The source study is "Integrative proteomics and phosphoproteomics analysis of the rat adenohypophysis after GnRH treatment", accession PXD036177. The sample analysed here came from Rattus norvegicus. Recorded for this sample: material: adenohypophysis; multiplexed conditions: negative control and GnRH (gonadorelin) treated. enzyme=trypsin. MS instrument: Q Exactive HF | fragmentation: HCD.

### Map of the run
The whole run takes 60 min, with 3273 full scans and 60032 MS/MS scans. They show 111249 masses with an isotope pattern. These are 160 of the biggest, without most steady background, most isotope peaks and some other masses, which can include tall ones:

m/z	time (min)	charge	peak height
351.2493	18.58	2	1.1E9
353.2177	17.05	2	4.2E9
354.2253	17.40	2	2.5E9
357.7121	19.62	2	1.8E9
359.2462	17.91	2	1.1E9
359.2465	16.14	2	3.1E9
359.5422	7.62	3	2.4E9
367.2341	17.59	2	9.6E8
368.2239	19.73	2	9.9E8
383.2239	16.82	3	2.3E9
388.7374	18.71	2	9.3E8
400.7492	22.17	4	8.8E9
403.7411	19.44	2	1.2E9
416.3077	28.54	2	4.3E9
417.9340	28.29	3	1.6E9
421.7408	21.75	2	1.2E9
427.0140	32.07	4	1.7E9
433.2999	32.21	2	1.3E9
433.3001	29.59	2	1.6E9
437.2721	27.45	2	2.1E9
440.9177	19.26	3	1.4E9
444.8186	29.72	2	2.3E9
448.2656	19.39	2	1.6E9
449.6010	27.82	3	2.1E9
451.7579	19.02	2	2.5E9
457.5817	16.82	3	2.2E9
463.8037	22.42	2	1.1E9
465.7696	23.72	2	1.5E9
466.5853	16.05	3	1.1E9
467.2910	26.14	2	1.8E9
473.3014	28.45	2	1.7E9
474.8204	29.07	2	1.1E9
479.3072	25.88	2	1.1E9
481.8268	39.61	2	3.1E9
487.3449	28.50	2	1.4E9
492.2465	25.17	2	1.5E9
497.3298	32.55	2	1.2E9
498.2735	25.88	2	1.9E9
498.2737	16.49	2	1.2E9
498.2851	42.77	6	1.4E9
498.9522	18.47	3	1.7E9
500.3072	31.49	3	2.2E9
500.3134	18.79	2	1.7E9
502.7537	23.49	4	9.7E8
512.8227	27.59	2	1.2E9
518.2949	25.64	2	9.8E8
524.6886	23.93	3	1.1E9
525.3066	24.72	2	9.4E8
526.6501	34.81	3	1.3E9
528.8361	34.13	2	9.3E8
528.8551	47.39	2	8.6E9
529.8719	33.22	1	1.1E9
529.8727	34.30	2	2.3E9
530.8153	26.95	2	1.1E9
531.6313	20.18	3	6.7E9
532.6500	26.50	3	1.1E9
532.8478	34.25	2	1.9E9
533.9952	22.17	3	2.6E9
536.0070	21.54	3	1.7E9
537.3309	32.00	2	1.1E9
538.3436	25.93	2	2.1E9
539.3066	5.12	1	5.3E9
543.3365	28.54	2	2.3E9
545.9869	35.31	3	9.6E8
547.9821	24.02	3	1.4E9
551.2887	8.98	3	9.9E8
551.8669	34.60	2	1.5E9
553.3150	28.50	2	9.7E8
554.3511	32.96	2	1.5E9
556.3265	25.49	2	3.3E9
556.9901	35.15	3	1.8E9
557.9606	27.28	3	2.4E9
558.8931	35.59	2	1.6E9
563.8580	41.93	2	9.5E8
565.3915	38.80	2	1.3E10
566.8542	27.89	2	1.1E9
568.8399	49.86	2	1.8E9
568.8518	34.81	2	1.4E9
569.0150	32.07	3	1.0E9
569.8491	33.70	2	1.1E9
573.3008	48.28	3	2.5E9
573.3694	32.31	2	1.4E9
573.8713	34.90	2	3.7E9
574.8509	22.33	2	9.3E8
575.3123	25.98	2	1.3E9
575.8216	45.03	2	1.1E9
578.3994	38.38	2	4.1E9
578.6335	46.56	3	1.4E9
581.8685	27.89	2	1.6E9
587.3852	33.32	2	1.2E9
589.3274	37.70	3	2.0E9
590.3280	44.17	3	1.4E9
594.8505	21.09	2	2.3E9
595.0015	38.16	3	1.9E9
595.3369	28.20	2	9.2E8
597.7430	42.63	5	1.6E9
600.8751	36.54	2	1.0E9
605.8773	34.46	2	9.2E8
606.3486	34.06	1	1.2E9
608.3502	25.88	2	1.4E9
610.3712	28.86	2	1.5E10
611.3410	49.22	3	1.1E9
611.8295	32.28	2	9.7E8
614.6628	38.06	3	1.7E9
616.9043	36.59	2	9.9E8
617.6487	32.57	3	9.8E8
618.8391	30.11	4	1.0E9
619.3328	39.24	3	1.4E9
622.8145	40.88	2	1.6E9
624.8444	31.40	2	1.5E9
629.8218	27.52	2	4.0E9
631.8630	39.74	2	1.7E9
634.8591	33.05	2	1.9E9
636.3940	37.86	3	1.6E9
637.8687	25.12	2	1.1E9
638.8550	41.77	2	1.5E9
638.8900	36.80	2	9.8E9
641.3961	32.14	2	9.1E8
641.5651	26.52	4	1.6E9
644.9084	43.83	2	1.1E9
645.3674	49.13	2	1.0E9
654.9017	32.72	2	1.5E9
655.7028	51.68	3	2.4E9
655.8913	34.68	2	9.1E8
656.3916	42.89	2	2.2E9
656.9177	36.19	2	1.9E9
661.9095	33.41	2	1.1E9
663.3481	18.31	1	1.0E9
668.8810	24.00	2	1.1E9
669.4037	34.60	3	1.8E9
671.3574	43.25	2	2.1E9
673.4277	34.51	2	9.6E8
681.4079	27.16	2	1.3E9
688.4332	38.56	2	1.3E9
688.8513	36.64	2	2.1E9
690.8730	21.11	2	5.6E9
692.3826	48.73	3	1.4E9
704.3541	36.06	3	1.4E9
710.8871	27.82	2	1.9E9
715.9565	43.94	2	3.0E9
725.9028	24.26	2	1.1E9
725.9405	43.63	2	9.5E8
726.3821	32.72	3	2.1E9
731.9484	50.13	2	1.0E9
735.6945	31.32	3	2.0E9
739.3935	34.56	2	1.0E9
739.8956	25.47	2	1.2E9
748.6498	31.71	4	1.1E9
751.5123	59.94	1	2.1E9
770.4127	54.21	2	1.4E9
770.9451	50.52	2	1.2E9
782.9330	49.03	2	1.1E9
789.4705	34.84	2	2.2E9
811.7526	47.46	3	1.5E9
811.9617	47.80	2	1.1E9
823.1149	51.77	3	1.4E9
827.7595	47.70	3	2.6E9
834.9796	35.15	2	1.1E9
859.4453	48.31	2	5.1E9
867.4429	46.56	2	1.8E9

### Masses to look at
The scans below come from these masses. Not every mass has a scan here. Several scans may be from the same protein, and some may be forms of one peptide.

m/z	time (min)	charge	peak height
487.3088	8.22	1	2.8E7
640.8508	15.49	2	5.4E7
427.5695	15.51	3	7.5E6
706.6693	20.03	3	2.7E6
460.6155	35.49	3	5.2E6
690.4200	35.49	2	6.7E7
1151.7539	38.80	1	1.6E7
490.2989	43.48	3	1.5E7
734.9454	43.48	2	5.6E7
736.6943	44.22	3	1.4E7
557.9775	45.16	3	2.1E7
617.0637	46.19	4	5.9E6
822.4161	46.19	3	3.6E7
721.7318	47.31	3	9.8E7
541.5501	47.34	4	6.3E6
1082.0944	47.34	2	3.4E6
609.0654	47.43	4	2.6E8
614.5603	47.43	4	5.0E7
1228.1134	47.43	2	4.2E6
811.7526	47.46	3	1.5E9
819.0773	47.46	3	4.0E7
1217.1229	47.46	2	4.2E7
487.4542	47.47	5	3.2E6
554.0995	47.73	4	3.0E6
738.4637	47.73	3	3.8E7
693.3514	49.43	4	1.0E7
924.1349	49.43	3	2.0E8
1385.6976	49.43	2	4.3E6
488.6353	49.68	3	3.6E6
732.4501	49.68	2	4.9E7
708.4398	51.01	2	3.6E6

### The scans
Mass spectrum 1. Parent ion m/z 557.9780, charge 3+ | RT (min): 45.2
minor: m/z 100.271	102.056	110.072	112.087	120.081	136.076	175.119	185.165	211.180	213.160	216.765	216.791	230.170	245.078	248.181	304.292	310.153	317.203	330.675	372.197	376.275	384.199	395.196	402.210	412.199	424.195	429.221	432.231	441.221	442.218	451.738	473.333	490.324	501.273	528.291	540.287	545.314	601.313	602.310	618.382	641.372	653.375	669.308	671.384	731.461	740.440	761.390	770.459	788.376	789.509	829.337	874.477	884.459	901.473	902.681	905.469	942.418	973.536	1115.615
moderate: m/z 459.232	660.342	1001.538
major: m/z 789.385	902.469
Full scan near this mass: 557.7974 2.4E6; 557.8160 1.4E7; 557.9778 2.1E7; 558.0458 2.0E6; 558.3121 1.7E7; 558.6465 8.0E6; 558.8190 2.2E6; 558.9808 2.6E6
Interpretation: [+229.1629]-SDIDEIVLVGGST[-18.0106]R
Estimated confidence: tentative
Also possible: [+229.1629]-SDIDEIVLVGGS[-18.0106]TR (speculative)
Source protein: Endoplasmic reticulum chaperone BiP (Hspa5, P06761)
Marked peaks (best match):
175.119  y1
402.210  y4
459.232  y5
671.384  y7
770.459  y8
317.203  b1
432.231  b2
545.314  b3
660.342  b4
789.385  b5
902.469  b6
1001.538  b7
384.199  y4-H2O
441.221  y5-H2O
540.287  y6-H2O
653.375  y7-H2O
884.459  b6-H2O
761.390  a5
874.477  a6
973.536  a7
185.165  internal-IV-CO
213.160  internal-IV
245.078  internal-DE
102.056  imm. E
112.087  imm. R-NH3
230.170  cleaved tag

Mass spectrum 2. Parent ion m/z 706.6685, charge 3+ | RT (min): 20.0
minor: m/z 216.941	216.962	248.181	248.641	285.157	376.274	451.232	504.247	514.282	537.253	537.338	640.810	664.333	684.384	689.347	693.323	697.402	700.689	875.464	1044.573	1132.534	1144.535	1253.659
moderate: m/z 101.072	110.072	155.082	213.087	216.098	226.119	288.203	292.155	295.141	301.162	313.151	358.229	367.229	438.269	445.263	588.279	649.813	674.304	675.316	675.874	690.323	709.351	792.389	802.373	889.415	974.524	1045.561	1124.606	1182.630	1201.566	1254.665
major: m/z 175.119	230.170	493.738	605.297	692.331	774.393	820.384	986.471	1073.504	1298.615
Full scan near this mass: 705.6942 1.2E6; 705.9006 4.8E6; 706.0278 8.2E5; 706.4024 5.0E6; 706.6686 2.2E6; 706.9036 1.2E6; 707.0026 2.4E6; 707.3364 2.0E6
Interpretation: [+229.1629]-QSC[+57.0215]SQPGASPDVSHFER
Estimated confidence: firm
Source protein: Interleukin-6 receptor subunit beta (Il6st, Q7TQ89)
Marked peaks:
175.119  y1
451.232  y3
226.119  y3++
675.316  y5
774.393  y6
889.415  y7
986.471  y8
493.738  y8++
1073.504  y9
537.253  y9++
1144.535  y10
1201.566  y11
1298.615  y12
649.813  y12++
358.229  b1
445.263  b2
605.297  b3
692.331  b4
820.384  b5
1132.534  b9
640.810  y12-H2O++
674.304  b4-H2O
802.373  b5-H2O
664.333  a4
792.389  a5
155.082  internal-PG
213.087  internal-PD
216.098  internal-SQ
295.141  internal-SQP-H2O
313.151  internal-SQP
101.072  imm. Q
110.072  imm. H
230.170  cleaved tag

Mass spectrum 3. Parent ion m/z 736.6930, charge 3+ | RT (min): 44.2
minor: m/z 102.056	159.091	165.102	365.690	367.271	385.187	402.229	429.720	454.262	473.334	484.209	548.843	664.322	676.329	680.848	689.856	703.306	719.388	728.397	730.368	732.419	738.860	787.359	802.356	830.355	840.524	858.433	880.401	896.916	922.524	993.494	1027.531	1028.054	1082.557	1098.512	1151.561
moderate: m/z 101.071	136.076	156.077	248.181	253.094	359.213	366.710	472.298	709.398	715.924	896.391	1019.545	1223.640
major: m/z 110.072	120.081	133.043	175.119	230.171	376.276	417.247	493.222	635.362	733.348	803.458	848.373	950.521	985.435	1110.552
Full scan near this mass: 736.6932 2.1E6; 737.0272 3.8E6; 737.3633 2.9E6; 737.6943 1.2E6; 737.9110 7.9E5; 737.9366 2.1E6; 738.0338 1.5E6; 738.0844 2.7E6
Interpretation: [+229.1629]-ELYPAFC[+57.0215]IHN[+0.9840]GGSDLER
Estimated confidence: firm
Source protein: Ubiquitin-protein ligase E3C (Ube3c, D3ZHB7)
Marked peaks:
175.119  y1
417.247  y3
676.329  y6
733.348  y7
848.373  y8
985.435  y9
493.222  y9++
1098.512  y10
703.306  y12++
787.359  y14++
359.213  b1
472.298  b2
635.362  b3
732.419  b4
803.458  b5
950.521  b6
1110.552  b7
1223.640  b8
680.848  b9++
922.524  a6
1082.557  a7
253.094  internal-HN[+0.9840]
102.056  imm. E
110.072  imm. H
120.081  imm. F
133.043  imm. C(cam)
136.076  imm. Y
230.171  cleaved tag

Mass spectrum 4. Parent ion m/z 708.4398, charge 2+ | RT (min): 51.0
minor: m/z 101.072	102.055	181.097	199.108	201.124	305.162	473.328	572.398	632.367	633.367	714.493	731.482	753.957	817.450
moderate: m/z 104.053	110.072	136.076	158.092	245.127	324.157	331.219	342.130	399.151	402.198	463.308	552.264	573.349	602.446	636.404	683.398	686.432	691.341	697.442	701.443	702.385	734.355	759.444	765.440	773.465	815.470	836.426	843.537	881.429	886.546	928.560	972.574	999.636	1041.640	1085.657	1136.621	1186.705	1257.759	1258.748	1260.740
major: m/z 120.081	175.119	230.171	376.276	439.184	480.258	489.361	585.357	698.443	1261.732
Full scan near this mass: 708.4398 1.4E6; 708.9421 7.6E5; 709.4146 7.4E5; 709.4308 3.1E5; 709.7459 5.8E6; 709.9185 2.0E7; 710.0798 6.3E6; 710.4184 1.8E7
Interpretation: [+229.1629]-TLEELILLSR
Estimated confidence: firm
Source protein: Ubiquitin-protein ligase E3C (Ube3c, D3ZHB7)
Marked peaks:
175.119  y1
714.493  y6
843.537  y7
972.574  y8
1085.657  y9
331.219  b1
573.349  b3
702.385  b4
815.470  b5
928.560  b6
1041.640  b7
158.092  y1-NH3
245.127  y2-NH3
102.055  imm. E
230.171  cleaved tag

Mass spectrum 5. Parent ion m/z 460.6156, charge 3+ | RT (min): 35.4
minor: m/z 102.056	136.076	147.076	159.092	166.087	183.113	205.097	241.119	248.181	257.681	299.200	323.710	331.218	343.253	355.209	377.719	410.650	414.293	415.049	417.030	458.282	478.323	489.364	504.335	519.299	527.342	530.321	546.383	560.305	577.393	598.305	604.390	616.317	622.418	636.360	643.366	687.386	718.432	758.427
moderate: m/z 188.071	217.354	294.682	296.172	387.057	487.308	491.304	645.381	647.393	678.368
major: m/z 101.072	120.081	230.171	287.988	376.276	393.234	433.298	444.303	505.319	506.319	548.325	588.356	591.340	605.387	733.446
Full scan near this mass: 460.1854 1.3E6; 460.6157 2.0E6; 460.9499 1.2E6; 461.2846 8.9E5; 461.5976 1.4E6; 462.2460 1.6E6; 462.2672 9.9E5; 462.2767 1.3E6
Interpretation: [+229.1629]-YIVQVDGK[+229.1629]
Estimated confidence: firm
Source protein: Mitochondrial carrier homolog 1 (Mtch1, B0BN30)
Marked peaks:
376.276  y1
433.298  y2
548.325  y3
647.393  y4
393.234  b1
506.319  b2
605.387  b3
733.446  b4
758.427  y5-NH3
478.323  a2
577.393  a3
101.072  imm. Q
136.076  imm. Y
230.171  cleaved tag

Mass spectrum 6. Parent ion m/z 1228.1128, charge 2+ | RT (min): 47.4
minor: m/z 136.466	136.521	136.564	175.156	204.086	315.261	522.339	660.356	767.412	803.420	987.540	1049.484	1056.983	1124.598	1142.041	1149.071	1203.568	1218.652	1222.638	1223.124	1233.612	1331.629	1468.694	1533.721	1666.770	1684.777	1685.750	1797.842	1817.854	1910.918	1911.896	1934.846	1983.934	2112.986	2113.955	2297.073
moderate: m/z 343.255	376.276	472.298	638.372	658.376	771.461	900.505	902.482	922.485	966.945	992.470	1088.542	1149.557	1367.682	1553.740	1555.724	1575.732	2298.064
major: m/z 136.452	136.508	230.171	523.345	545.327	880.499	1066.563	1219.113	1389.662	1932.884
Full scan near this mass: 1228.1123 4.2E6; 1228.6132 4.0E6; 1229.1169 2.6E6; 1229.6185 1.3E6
Interpretation: [+229.1629]-IEWLESHQDADIEDFK[+229.1629] + a sodium ion in place of a proton (+21.982 Da) (site open)
Estimated confidence: good
Source protein: Endoplasmic reticulum chaperone BiP (Hspa5, P06761)
Marked peaks:
376.276  y1
523.345  y2
638.372  y3
767.412  y4
880.499  y5
1066.563  y7
1203.568  y8
1331.629  y9
1468.694  y10
1555.724  y11
1684.777  y12
1797.842  y13
1983.934  y14
992.470  y14++
2112.986  y15
1056.983  y15++
343.255  b1
472.298  b2
658.376  b3
771.461  b4
900.505  b5
987.540  b6
1124.598  b7
1389.662  b9
1575.732  b11
1817.854  b13
1932.884  b14
966.945  b14++
1666.770  y12-H2O
315.261  a1
1219.113  precursor-H2O++
230.171  cleaved tag

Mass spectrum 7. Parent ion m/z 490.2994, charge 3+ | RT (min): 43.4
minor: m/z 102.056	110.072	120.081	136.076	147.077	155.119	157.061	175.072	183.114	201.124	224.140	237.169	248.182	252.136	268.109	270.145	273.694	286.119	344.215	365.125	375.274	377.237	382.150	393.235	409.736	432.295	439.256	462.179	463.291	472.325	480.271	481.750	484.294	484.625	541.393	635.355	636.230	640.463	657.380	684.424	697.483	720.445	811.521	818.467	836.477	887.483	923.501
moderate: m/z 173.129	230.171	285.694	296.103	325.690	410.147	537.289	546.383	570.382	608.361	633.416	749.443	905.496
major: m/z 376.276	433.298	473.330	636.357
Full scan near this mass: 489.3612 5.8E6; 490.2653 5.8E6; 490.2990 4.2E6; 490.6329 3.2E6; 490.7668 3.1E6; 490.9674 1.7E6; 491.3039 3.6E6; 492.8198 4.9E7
Interpretation: [+229.1629]-YSGVLSSIGK[+229.1629]
Estimated confidence: firm
Source protein: Mitochondrial carrier homolog 1 (Mtch1, B0BN30)
Marked peaks:
376.276  y1
433.298  y2
546.383  y3
273.694  y3++
633.416  y4
720.445  y5
393.235  b1
480.271  b2
537.289  b3
636.357  b4
749.443  b5
836.477  b6
923.501  b7
818.467  b6-H2O
905.496  b7-H2O
608.361  a4
484.294  precursor-H2O+++
484.625  precursor-NH3+++
147.077  internal-SS-CO
157.061  internal-SS-H2O
173.129  internal-LS-CO
175.072  internal-SS
183.114  internal-LS-H2O
201.124  internal-LS
136.076  imm. Y
230.171  cleaved tag

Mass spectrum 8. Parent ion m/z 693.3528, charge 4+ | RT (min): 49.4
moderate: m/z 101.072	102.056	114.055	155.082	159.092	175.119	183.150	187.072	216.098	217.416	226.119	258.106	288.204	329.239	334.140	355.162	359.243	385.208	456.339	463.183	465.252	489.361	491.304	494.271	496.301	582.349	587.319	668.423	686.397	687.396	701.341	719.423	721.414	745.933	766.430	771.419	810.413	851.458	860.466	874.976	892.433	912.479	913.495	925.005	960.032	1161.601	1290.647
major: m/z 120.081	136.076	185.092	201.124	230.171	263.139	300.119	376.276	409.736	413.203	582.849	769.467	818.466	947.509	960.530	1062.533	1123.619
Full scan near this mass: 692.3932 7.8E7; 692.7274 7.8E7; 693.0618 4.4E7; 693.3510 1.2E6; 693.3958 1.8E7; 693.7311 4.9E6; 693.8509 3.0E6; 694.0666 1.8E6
Interpretation: [+42.0106]-AADISQWAGPLSLQEVDEPPQHALR
Estimated confidence: firm
Source protein: Phosphatidylethanolamine-binding protein 1 (Pebp1, P31044)
Marked peaks:
175.119  y1
288.204  y2
359.243  y3
496.301  y4
721.414  y6
818.466  y7
409.736  y7++
947.509  y8
1062.533  y9
1161.601  y10
1290.647  y11
114.055  b1
185.092  b2
300.119  b3
413.203  b4
465.252  y8-H2O++
701.341  y12-NH3++
385.208  a4
226.119  internal-AGP
101.072  imm. Q
102.056  imm. E
159.092  imm. W

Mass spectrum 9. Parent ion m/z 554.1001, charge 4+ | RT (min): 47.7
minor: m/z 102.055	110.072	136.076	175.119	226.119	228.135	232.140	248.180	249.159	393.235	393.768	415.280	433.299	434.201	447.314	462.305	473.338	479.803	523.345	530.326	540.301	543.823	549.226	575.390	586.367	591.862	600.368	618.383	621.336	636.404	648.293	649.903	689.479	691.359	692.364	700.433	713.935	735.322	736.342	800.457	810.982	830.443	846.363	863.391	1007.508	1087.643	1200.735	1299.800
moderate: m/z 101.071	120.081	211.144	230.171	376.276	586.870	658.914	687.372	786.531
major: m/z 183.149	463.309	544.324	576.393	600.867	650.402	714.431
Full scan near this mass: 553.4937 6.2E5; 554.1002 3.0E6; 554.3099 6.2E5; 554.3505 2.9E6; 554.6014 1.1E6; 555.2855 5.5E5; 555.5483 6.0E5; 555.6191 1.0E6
Interpretation: [+229.1629]-K[+229.1629]ELEEIVQPIISK[+229.1629]
Estimated confidence: firm
Source protein: Endoplasmic reticulum chaperone BiP (Hspa5, P06761)
Marked peaks:
376.276  y1
463.309  y2
576.393  y3
689.479  y4
786.531  y5
393.768  y5++
415.280  b3++
479.803  b4++
1087.643  b5
544.324  b5++
1200.735  b6
600.867  b6++
1299.800  b7
650.402  b7++
714.431  b8++
591.862  b6-H2O++
810.982  b10-NH3++
183.149  internal-PI-CO
211.144  internal-PI
226.119  internal-QP
228.135  internal-VQ
101.071  imm. Q
102.055  imm. E
230.171  cleaved tag

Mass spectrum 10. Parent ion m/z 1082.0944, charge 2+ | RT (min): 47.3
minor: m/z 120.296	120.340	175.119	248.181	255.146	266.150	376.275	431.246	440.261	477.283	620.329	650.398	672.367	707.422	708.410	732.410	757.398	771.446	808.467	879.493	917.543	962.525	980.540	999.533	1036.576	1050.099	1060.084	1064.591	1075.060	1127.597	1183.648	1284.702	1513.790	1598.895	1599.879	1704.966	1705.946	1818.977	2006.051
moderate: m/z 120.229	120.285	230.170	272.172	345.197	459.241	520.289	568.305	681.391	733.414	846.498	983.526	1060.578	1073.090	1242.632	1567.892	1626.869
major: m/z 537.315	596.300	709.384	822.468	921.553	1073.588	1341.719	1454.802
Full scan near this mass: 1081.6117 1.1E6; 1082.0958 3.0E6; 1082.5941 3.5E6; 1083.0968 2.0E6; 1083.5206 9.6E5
Interpretation: [+229.1629]-DNHLLGTFDLTGIPPAPR
Estimated confidence: firm
Source protein: Endoplasmic reticulum chaperone BiP (Hspa5, P06761)
Marked peaks:
175.119  y1
272.172  y2
440.261  y4
537.315  y5
650.398  y6
707.422  y7
808.467  y8
921.553  y9
1036.576  y10
1183.648  y11
1284.702  y12
1341.719  y13
1454.802  y14
1567.892  y15
1818.977  y17
345.197  b1
459.241  b2
596.300  b3
709.384  b4
822.468  b5
879.493  b6
980.540  b7
1127.597  b8
1242.632  b9
1513.790  b12
757.398  b12++
1626.869  b13
255.146  y2-NH3
520.289  y5-NH3
962.525  b7-H2O
431.246  a2
568.305  a3
681.391  a4
1073.090  precursor-H2O++
1073.588  precursor-NH3++
266.150  internal-PPA
230.170  cleaved tag

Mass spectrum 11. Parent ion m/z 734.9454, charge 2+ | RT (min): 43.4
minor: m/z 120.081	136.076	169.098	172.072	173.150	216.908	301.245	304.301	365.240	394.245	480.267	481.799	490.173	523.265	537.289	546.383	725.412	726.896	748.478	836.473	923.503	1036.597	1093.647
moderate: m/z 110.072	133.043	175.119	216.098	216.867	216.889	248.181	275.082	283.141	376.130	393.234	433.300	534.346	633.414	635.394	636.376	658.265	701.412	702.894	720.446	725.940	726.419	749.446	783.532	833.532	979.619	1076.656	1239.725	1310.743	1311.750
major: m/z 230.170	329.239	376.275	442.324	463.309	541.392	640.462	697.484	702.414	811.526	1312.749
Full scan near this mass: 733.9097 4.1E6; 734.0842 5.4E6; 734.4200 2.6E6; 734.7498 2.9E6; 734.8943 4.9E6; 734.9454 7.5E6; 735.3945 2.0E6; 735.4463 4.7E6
Same neutral mass as scan 7, in a different charge state and at about the same time. The peaks in common include scan 7's b5, b6, b7, y1, y2, y3, y4 and y5.
Interpretation: [+229.1629]-YSGVLSSIGK[+229.1629]
Estimated confidence: firm
Source protein: Mitochondrial carrier homolog 1 (Mtch1, B0BN30)
Marked peaks:
376.275  y1
433.300  y2
546.383  y3
633.414  y4
720.446  y5
833.532  y6
1076.656  y9
393.234  b1
480.267  b2
537.289  b3
749.446  b5
836.473  b6
923.503  b7
1036.597  b8
365.240  a1
725.940  precursor-H2O++
136.076  imm. Y
230.170  cleaved tag

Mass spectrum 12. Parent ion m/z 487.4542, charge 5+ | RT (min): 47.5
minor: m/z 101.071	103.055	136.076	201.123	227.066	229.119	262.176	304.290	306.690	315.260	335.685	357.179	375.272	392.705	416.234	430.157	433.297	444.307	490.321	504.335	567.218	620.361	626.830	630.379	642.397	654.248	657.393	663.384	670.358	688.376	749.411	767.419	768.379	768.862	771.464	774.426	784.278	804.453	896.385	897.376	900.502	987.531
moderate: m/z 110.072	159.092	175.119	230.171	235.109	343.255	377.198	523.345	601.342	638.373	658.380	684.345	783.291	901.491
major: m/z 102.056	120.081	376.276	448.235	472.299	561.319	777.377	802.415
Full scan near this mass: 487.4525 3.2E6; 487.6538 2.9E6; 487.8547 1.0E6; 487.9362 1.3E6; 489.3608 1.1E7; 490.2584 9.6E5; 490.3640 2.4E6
Relative to scan 6, the neutral mass is about 21.98 Da lighter. The peaks in common include scan 6's b3, b4, b5, b6, y1, y2, y3 and y4.
Interpretation: [+229.1629]-IEWLESHQDADIEDFK[+229.1629]
Estimated confidence: firm
Source protein: Endoplasmic reticulum chaperone BiP (Hspa5, P06761)
Marked peaks:
376.276  y1
523.345  y2
262.176  y2++
638.373  y3
767.419  y4
343.255  b1
472.299  b2
658.380  b3
771.464  b4
900.502  b5
987.531  b6
626.830  b8++
684.345  b9++
777.377  b11++
620.361  y3-H2O
749.411  y4-H2O
768.379  b11-H2O++
768.862  b11-NH3++
315.260  a1
444.307  a2
630.379  a3
201.123  internal-DI-CO
229.119  internal-DI
430.157  internal-QDAD
101.071  imm. Q
102.056  imm. E
110.072  imm. H
120.081  imm. F
159.092  imm. W
230.171  cleaved tag

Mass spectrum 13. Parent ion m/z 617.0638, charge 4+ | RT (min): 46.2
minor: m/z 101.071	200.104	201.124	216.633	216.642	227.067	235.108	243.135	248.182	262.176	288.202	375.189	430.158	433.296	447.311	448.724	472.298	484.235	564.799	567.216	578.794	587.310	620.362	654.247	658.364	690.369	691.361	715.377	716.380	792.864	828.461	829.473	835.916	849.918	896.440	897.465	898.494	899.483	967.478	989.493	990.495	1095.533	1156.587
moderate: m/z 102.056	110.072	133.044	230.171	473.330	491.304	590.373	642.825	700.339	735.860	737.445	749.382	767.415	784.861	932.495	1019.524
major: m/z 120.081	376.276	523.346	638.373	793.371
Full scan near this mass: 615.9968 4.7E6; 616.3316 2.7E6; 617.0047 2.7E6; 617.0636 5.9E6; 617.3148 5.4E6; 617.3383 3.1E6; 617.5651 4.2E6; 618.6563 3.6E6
Against scan 12, this peptide measures about 31.99 Da heavier. Recurring here: that scan's b2, y1, y2, y2++, y3 and y4. Shifted by that mass, divided by the ion's charge: scan 12's b3 to 690.369, b5 to 932.495, b6 to 1019.524, b8++ to 642.825, b9++ to 700.339.
Interpretation: [+229.1629]-IEW[+31.9898]LESHQDADIEDFK[+229.1629]
Estimated confidence: good
Source protein: Endoplasmic reticulum chaperone BiP (Hspa5, P06761)
Marked peaks:
376.276  y1
523.346  y2
262.176  y2++
638.373  y3
767.415  y4
472.298  b2
690.369  b3
932.495  b5
1019.524  b6
1156.587  b7
578.794  b7++
642.825  b8++
700.339  b9++
735.860  b10++
793.371  b11++
849.918  b12++
620.362  y3-H2O
784.861  b11-NH3++
243.135  internal-LE
430.158  internal-QDAD
101.071  imm. Q
102.056  imm. E
110.072  imm. H
120.081  imm. F
230.171  cleaved tag

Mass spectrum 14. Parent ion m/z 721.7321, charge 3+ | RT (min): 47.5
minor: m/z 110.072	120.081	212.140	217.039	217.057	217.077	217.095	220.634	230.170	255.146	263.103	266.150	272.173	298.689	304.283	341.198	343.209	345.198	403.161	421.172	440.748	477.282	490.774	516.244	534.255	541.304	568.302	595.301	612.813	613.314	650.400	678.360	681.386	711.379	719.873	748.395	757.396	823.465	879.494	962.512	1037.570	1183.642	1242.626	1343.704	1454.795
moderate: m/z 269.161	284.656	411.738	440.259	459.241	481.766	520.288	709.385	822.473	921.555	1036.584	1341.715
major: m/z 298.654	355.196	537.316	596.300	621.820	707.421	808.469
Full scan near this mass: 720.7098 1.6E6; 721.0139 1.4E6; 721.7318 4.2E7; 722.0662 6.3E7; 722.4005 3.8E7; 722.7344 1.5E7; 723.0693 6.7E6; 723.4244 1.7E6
The same neutral mass as scan 10, in a different charge state and at about the same time. The peaks in common include scan 10's y6, y7, y8, y9, y10, y11, y13 and y14.
Interpretation: [+229.1629]-DNHLLGTFDLTGIPPAPR
Estimated confidence: firm
Source protein: Endoplasmic reticulum chaperone BiP (Hspa5, P06761)
Marked peaks:
272.173  y2
343.209  y3
440.259  y4
220.634  y4++
537.316  y5
269.161  y5++
650.400  y6
707.421  y7
808.469  y8
921.555  y9
1036.584  y10
1183.642  y11
1341.715  y13
1454.795  y14
345.198  b1
459.241  b2
596.300  b3
298.654  b3++
709.385  b4
355.196  b4++
822.473  b5
411.738  b5++
879.494  b6
490.774  b7++
1242.626  b9
621.820  b9++
678.360  b10++
757.396  b12++
255.146  y2-NH3
520.288  y5-NH3
481.766  b7-H2O++
612.813  b9-H2O++
613.314  b9-NH3++
719.873  b11-H2O++
748.395  b12-H2O++
568.302  a3
681.386  a4
263.103  internal-FD
266.150  internal-PPA
421.172  internal-GTFD
110.072  imm. H
120.081  imm. F
230.170  cleaved tag

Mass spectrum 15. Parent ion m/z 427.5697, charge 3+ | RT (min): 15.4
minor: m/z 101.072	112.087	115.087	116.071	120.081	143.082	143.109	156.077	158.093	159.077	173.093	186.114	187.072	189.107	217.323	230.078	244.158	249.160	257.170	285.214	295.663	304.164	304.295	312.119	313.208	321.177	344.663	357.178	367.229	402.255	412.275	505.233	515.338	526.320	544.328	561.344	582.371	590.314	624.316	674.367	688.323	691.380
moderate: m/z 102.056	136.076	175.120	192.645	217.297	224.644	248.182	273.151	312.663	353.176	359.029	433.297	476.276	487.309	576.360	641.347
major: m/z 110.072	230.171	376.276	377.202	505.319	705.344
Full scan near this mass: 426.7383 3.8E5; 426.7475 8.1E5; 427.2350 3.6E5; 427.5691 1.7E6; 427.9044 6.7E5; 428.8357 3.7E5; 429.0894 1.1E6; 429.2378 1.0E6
Interpretation: [+229.1629]-M[+15.9949]VNDAEK[+229.1629]
Estimated confidence: firm
Source protein: Endoplasmic reticulum chaperone BiP (Hspa5, P06761)
Marked peaks:
376.276  y1
505.319  y2
576.360  y3
691.380  y4
377.202  b1
476.276  b2
590.314  b3
705.344  b4
487.309  y2-H2O
244.158  y2-H2O++
674.367  y4-NH3
412.275  b2-CH4SO
526.320  b3-CH4SO
641.347  b4-CH4SO
688.323  b4-NH3
159.077  internal-DA-CO
187.072  internal-DA
230.078  internal-ND
102.056  imm. E
230.171  cleaved tag

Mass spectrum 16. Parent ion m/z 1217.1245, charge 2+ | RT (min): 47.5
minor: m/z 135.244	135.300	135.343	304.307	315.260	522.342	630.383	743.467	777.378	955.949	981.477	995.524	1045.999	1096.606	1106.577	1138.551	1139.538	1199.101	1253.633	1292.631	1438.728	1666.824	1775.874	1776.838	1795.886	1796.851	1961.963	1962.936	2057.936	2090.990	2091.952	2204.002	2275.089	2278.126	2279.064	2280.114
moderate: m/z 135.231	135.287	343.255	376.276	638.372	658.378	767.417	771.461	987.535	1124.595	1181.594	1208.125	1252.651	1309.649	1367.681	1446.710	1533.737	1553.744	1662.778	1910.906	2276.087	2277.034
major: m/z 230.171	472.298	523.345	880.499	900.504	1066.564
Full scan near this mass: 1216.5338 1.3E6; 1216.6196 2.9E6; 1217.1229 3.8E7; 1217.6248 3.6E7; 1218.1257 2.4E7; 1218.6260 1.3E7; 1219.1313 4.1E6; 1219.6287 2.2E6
Same neutral mass as scan 12, at another charge and at about the same time. The peaks in common include that scan's b4, b5, b6, b11++, y1, y2, y3 and y4.
Interpretation: [+229.1629]-IEWLESHQDADIEDFK[+229.1629]
Estimated confidence: firm
Source protein: Endoplasmic reticulum chaperone BiP (Hspa5, P06761)
Marked peaks:
376.276  y1
523.345  y2
638.372  y3
767.417  y4
880.499  y5
995.524  y6
1066.564  y7
1181.594  y8
1309.649  y9
1446.710  y10
1533.737  y11
1662.778  y12
1775.874  y13
1961.963  y14
981.477  y14++
2090.990  y15
1045.999  y15++
343.255  b1
472.298  b2
658.378  b3
771.461  b4
900.504  b5
987.535  b6
1124.595  b7
1252.651  b8
1367.681  b9
1438.728  b10
1553.744  b11
777.378  b11++
1666.824  b12
1795.886  b13
1910.906  b14
955.949  b14++
1292.631  y9-NH3
1106.577  b7-H2O
315.260  a1
630.383  a3
743.467  a4
1096.606  a7
1208.125  precursor-H2O++
230.171  cleaved tag

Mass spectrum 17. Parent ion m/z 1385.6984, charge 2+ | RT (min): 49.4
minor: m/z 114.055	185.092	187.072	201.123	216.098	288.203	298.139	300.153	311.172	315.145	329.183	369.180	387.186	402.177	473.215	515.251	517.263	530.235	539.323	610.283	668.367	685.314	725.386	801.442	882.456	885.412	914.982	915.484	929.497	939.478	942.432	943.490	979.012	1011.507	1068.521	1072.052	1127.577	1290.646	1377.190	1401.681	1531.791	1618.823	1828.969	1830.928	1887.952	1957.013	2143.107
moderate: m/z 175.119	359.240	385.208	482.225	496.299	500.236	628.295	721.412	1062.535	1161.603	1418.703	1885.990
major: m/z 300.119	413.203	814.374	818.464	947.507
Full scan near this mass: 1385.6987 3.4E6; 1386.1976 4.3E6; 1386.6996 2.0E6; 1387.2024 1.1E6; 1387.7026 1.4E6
Same neutral mass as scan 8, at another charge and at about the same time. Shared peaks include that scan's y3, y4, y6, y7, y8, y9, y10 and y11.
Interpretation: [+42.0106]-AADISQWAGPLSLQEVDEPPQHALR
Estimated confidence: firm
Source protein: Phosphatidylethanolamine-binding protein 1 (Pebp1, P31044)
Marked peaks:
175.119  y1
288.203  y2
359.240  y3
496.299  y4
721.412  y6
818.464  y7
947.507  y8
1062.535  y9
1161.603  y10
1290.646  y11
1418.703  y12
1531.791  y13
1618.823  y14
1828.969  y16
914.982  y16++
1885.990  y17
943.490  y17++
1957.013  y18
979.012  y18++
2143.107  y19
1072.052  y19++
114.055  b1
185.092  b2
300.119  b3
413.203  b4
500.236  b5
628.295  b6
814.374  b7
885.412  b8
942.432  b9
801.442  y7-NH3
929.497  y8-H2O
1401.681  y12-NH3
1127.577  y20-NH3++
482.225  b5-H2O
610.283  b6-H2O
385.208  a4
1377.190  precursor-NH3++
187.072  internal-AD
201.123  internal-IS
216.098  internal-SQ
311.172  internal-ISQ-H2O
315.145  internal-QW
329.183  internal-ISQ
387.186  internal-ADIS
402.177  internal-SQW
473.215  internal-SQWA
539.323  internal-PLSLQ
668.367  internal-PLSLQE
915.484  y16++ M+1

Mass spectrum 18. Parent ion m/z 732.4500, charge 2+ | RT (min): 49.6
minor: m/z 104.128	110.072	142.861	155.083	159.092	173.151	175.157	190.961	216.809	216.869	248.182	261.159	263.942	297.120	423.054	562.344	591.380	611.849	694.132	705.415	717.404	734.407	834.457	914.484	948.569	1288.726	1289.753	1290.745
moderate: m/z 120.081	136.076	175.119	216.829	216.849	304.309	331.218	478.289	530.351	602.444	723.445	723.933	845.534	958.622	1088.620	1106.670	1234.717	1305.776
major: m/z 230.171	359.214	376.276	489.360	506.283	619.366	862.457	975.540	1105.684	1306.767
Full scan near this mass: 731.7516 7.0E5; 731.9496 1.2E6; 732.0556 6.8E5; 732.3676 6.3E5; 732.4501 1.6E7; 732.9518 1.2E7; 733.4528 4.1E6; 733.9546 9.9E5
Interpretation: [+229.1629]-EFLNELLK[+229.1629]
Estimated confidence: firm
Source protein: Ubiquitin-protein ligase E3C (Ube3c, D3ZHB7)
Marked peaks:
376.276  y1
489.360  y2
602.444  y3
845.534  y5
958.622  y6
1105.684  y7
359.214  b1
506.283  b2
619.366  b3
862.457  b5
975.540  b6
1088.620  b7
331.218  a1
478.289  a2
834.457  a5
723.445  precursor-H2O++
723.933  precursor-NH3++
261.159  internal-FL
120.081  imm. F
230.171  cleaved tag

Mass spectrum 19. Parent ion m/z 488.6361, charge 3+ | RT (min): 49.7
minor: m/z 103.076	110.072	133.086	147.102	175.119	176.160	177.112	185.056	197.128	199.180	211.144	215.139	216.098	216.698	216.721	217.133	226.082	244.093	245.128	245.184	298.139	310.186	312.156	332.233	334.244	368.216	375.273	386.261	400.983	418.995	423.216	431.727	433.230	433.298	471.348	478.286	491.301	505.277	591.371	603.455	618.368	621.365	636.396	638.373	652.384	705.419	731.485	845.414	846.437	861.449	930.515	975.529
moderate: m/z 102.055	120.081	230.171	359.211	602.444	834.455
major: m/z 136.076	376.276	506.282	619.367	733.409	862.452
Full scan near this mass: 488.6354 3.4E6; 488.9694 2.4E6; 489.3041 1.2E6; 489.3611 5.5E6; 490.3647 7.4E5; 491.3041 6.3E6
Same neutral mass as scan 18, at another charge and at about the same time. Recurring here: scan 18's b1, b2, b3, b5, b6, y1 and y3.
Interpretation: [+229.1629]-EFLNELLK[+229.1629]
Estimated confidence: firm
Source protein: Ubiquitin-protein ligase E3C (Ube3c, D3ZHB7)
Marked peaks:
376.276  y1
245.184  y2++
602.444  y3
731.485  y4
359.211  b1
506.282  b2
619.367  b3
733.409  b4
862.452  b5
975.529  b6
471.348  y2-H2O
478.286  a2
591.371  a3
705.419  a4
834.455  a5
216.098  internal-NE-CO
226.082  internal-NE-H2O
244.093  internal-NE
102.055  imm. E
120.081  imm. F
230.171  cleaved tag

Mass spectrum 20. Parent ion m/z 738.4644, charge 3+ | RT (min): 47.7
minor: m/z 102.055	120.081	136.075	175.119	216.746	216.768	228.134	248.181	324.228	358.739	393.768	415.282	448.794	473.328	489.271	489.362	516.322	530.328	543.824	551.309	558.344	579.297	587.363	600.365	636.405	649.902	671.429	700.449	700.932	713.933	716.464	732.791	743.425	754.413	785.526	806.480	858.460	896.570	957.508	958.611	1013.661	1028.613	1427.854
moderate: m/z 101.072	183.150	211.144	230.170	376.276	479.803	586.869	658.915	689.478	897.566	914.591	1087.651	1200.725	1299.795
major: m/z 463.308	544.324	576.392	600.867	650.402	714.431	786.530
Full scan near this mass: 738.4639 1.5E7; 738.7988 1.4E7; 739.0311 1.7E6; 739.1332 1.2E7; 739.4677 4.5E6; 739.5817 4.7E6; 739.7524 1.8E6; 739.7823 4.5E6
Same neutral mass as scan 9, in a different charge state and at about the same time. Recurring here: that scan's b7++, b8++, y1, y2, y3, y4, y5 and y5++.
Interpretation: [+229.1629]-K[+229.1629]ELEEIVQPIISK[+229.1629]
Estimated confidence: firm
Source protein: Endoplasmic reticulum chaperone BiP (Hspa5, P06761)
Marked peaks:
376.276  y1
463.308  y2
576.392  y3
689.478  y4
786.530  y5
393.768  y5++
914.591  y6
1013.661  y7
358.739  b2++
415.282  b3++
479.803  b4++
1087.651  b5
544.324  b5++
1200.725  b6
600.867  b6++
1299.795  b7
650.402  b7++
1427.854  b8
714.431  b8++
896.570  y6-H2O
897.566  y6-NH3
448.794  y6-H2O++
732.791  precursor-NH3+++
183.150  internal-PI-CO
211.144  internal-PI
228.134  internal-VQ
324.228  internal-PII
101.072  imm. Q
102.055  imm. E
230.170  cleaved tag

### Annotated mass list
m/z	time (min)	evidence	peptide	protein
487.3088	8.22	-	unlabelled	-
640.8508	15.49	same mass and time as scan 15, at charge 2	[+229.1629]-M[+15.9949]VNDAEK[+229.1629]	Hspa5
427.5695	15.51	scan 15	[+229.1629]-M[+15.9949]VNDAEK[+229.1629]	Hspa5
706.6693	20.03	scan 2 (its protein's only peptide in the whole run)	[+229.1629]-QSC[+57.0215]SQPGASPDVSHFER	Il6st (rests on one peptide)
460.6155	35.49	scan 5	[+229.1629]-YIVQVDGK[+229.1629]	Mtch1
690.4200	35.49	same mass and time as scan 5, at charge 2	[+229.1629]-YIVQVDGK[+229.1629]	Mtch1
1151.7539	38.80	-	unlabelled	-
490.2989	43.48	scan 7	[+229.1629]-YSGVLSSIGK[+229.1629]	Mtch1
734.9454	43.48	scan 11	[+229.1629]-YSGVLSSIGK[+229.1629]	Mtch1
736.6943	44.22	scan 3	[+229.1629]-ELYPAFC[+57.0215]IHN[+0.9840]GGSDLER	Ube3c
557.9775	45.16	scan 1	[+229.1629]-SDIDEIVLVGGST[-18.0106]R (site uncertain)	Hspa5
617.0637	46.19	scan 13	[+229.1629]-IEW[+31.9898]LESHQDADIEDFK[+229.1629]	Hspa5
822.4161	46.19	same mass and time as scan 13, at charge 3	[+229.1629]-IEW[+31.9898]LESHQDADIEDFK[+229.1629]	Hspa5
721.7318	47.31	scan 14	[+229.1629]-DNHLLGTFDLTGIPPAPR	Hspa5
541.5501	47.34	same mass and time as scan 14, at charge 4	[+229.1629]-DNHLLGTFDLTGIPPAPR	Hspa5
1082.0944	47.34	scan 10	[+229.1629]-DNHLLGTFDLTGIPPAPR	Hspa5
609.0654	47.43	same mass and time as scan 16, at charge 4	[+229.1629]-IEWLESHQDADIEDFK[+229.1629]	Hspa5
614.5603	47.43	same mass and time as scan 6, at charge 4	[+229.1629]-IEWLESHQDADIEDFK[+229.1629], carrying a sodium ion in place of a proton (+21.982 Da) at an undetermined site	Hspa5
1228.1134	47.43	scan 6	[+229.1629]-IEWLESHQDADIEDFK[+229.1629] + a sodium ion in place of a proton (+21.982 Da) (site open)	Hspa5
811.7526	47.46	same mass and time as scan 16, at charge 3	[+229.1629]-IEWLESHQDADIEDFK[+229.1629]	Hspa5
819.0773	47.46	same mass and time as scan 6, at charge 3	[+229.1629]-IEWLESHQDADIEDFK[+229.1629] and a sodium ion in place of a proton (+21.982 Da), position not fixed by the fragments	Hspa5
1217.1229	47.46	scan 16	[+229.1629]-IEWLESHQDADIEDFK[+229.1629]	Hspa5
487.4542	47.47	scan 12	[+229.1629]-IEWLESHQDADIEDFK[+229.1629]	Hspa5
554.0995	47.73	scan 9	[+229.1629]-K[+229.1629]ELEEIVQPIISK[+229.1629]	Hspa5
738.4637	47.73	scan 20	[+229.1629]-K[+229.1629]ELEEIVQPIISK[+229.1629]	Hspa5
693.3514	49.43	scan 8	[+42.0106]-AADISQWAGPLSLQEVDEPPQHALR	Pebp1
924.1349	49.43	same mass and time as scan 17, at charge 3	[+42.0106]-AADISQWAGPLSLQEVDEPPQHALR	Pebp1
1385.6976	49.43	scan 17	[+42.0106]-AADISQWAGPLSLQEVDEPPQHALR	Pebp1
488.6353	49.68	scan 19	[+229.1629]-EFLNELLK[+229.1629]	Ube3c
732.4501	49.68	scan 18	[+229.1629]-EFLNELLK[+229.1629]	Ube3c
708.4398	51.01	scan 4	[+229.1629]-TLEELILLSR	Ube3c

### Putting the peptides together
- Scans 1, 6, 9, 10, 12, 13, 14, 15, 16 and 20: 5 peptides of Endoplasmic reticulum chaperone BiP (Hspa5, P06761). These scans cover residues 354-367, 475-492, 541-547, 602-617 and 621-633 of its 654 residues.
- Scans 3, 4, 18 and 19: 3 peptides of Ubiquitin-protein ligase E3C (Ube3c, D3ZHB7). These scans cover residues 538-547, 775-782 and 1028-1044 of its 1083 residues.
- Scans 5, 7 and 11: 2 peptides of Mitochondrial carrier homolog 1 (Mtch1, B0BN30). These scans cover residues 138-145 and 233-242 of its 389 residues.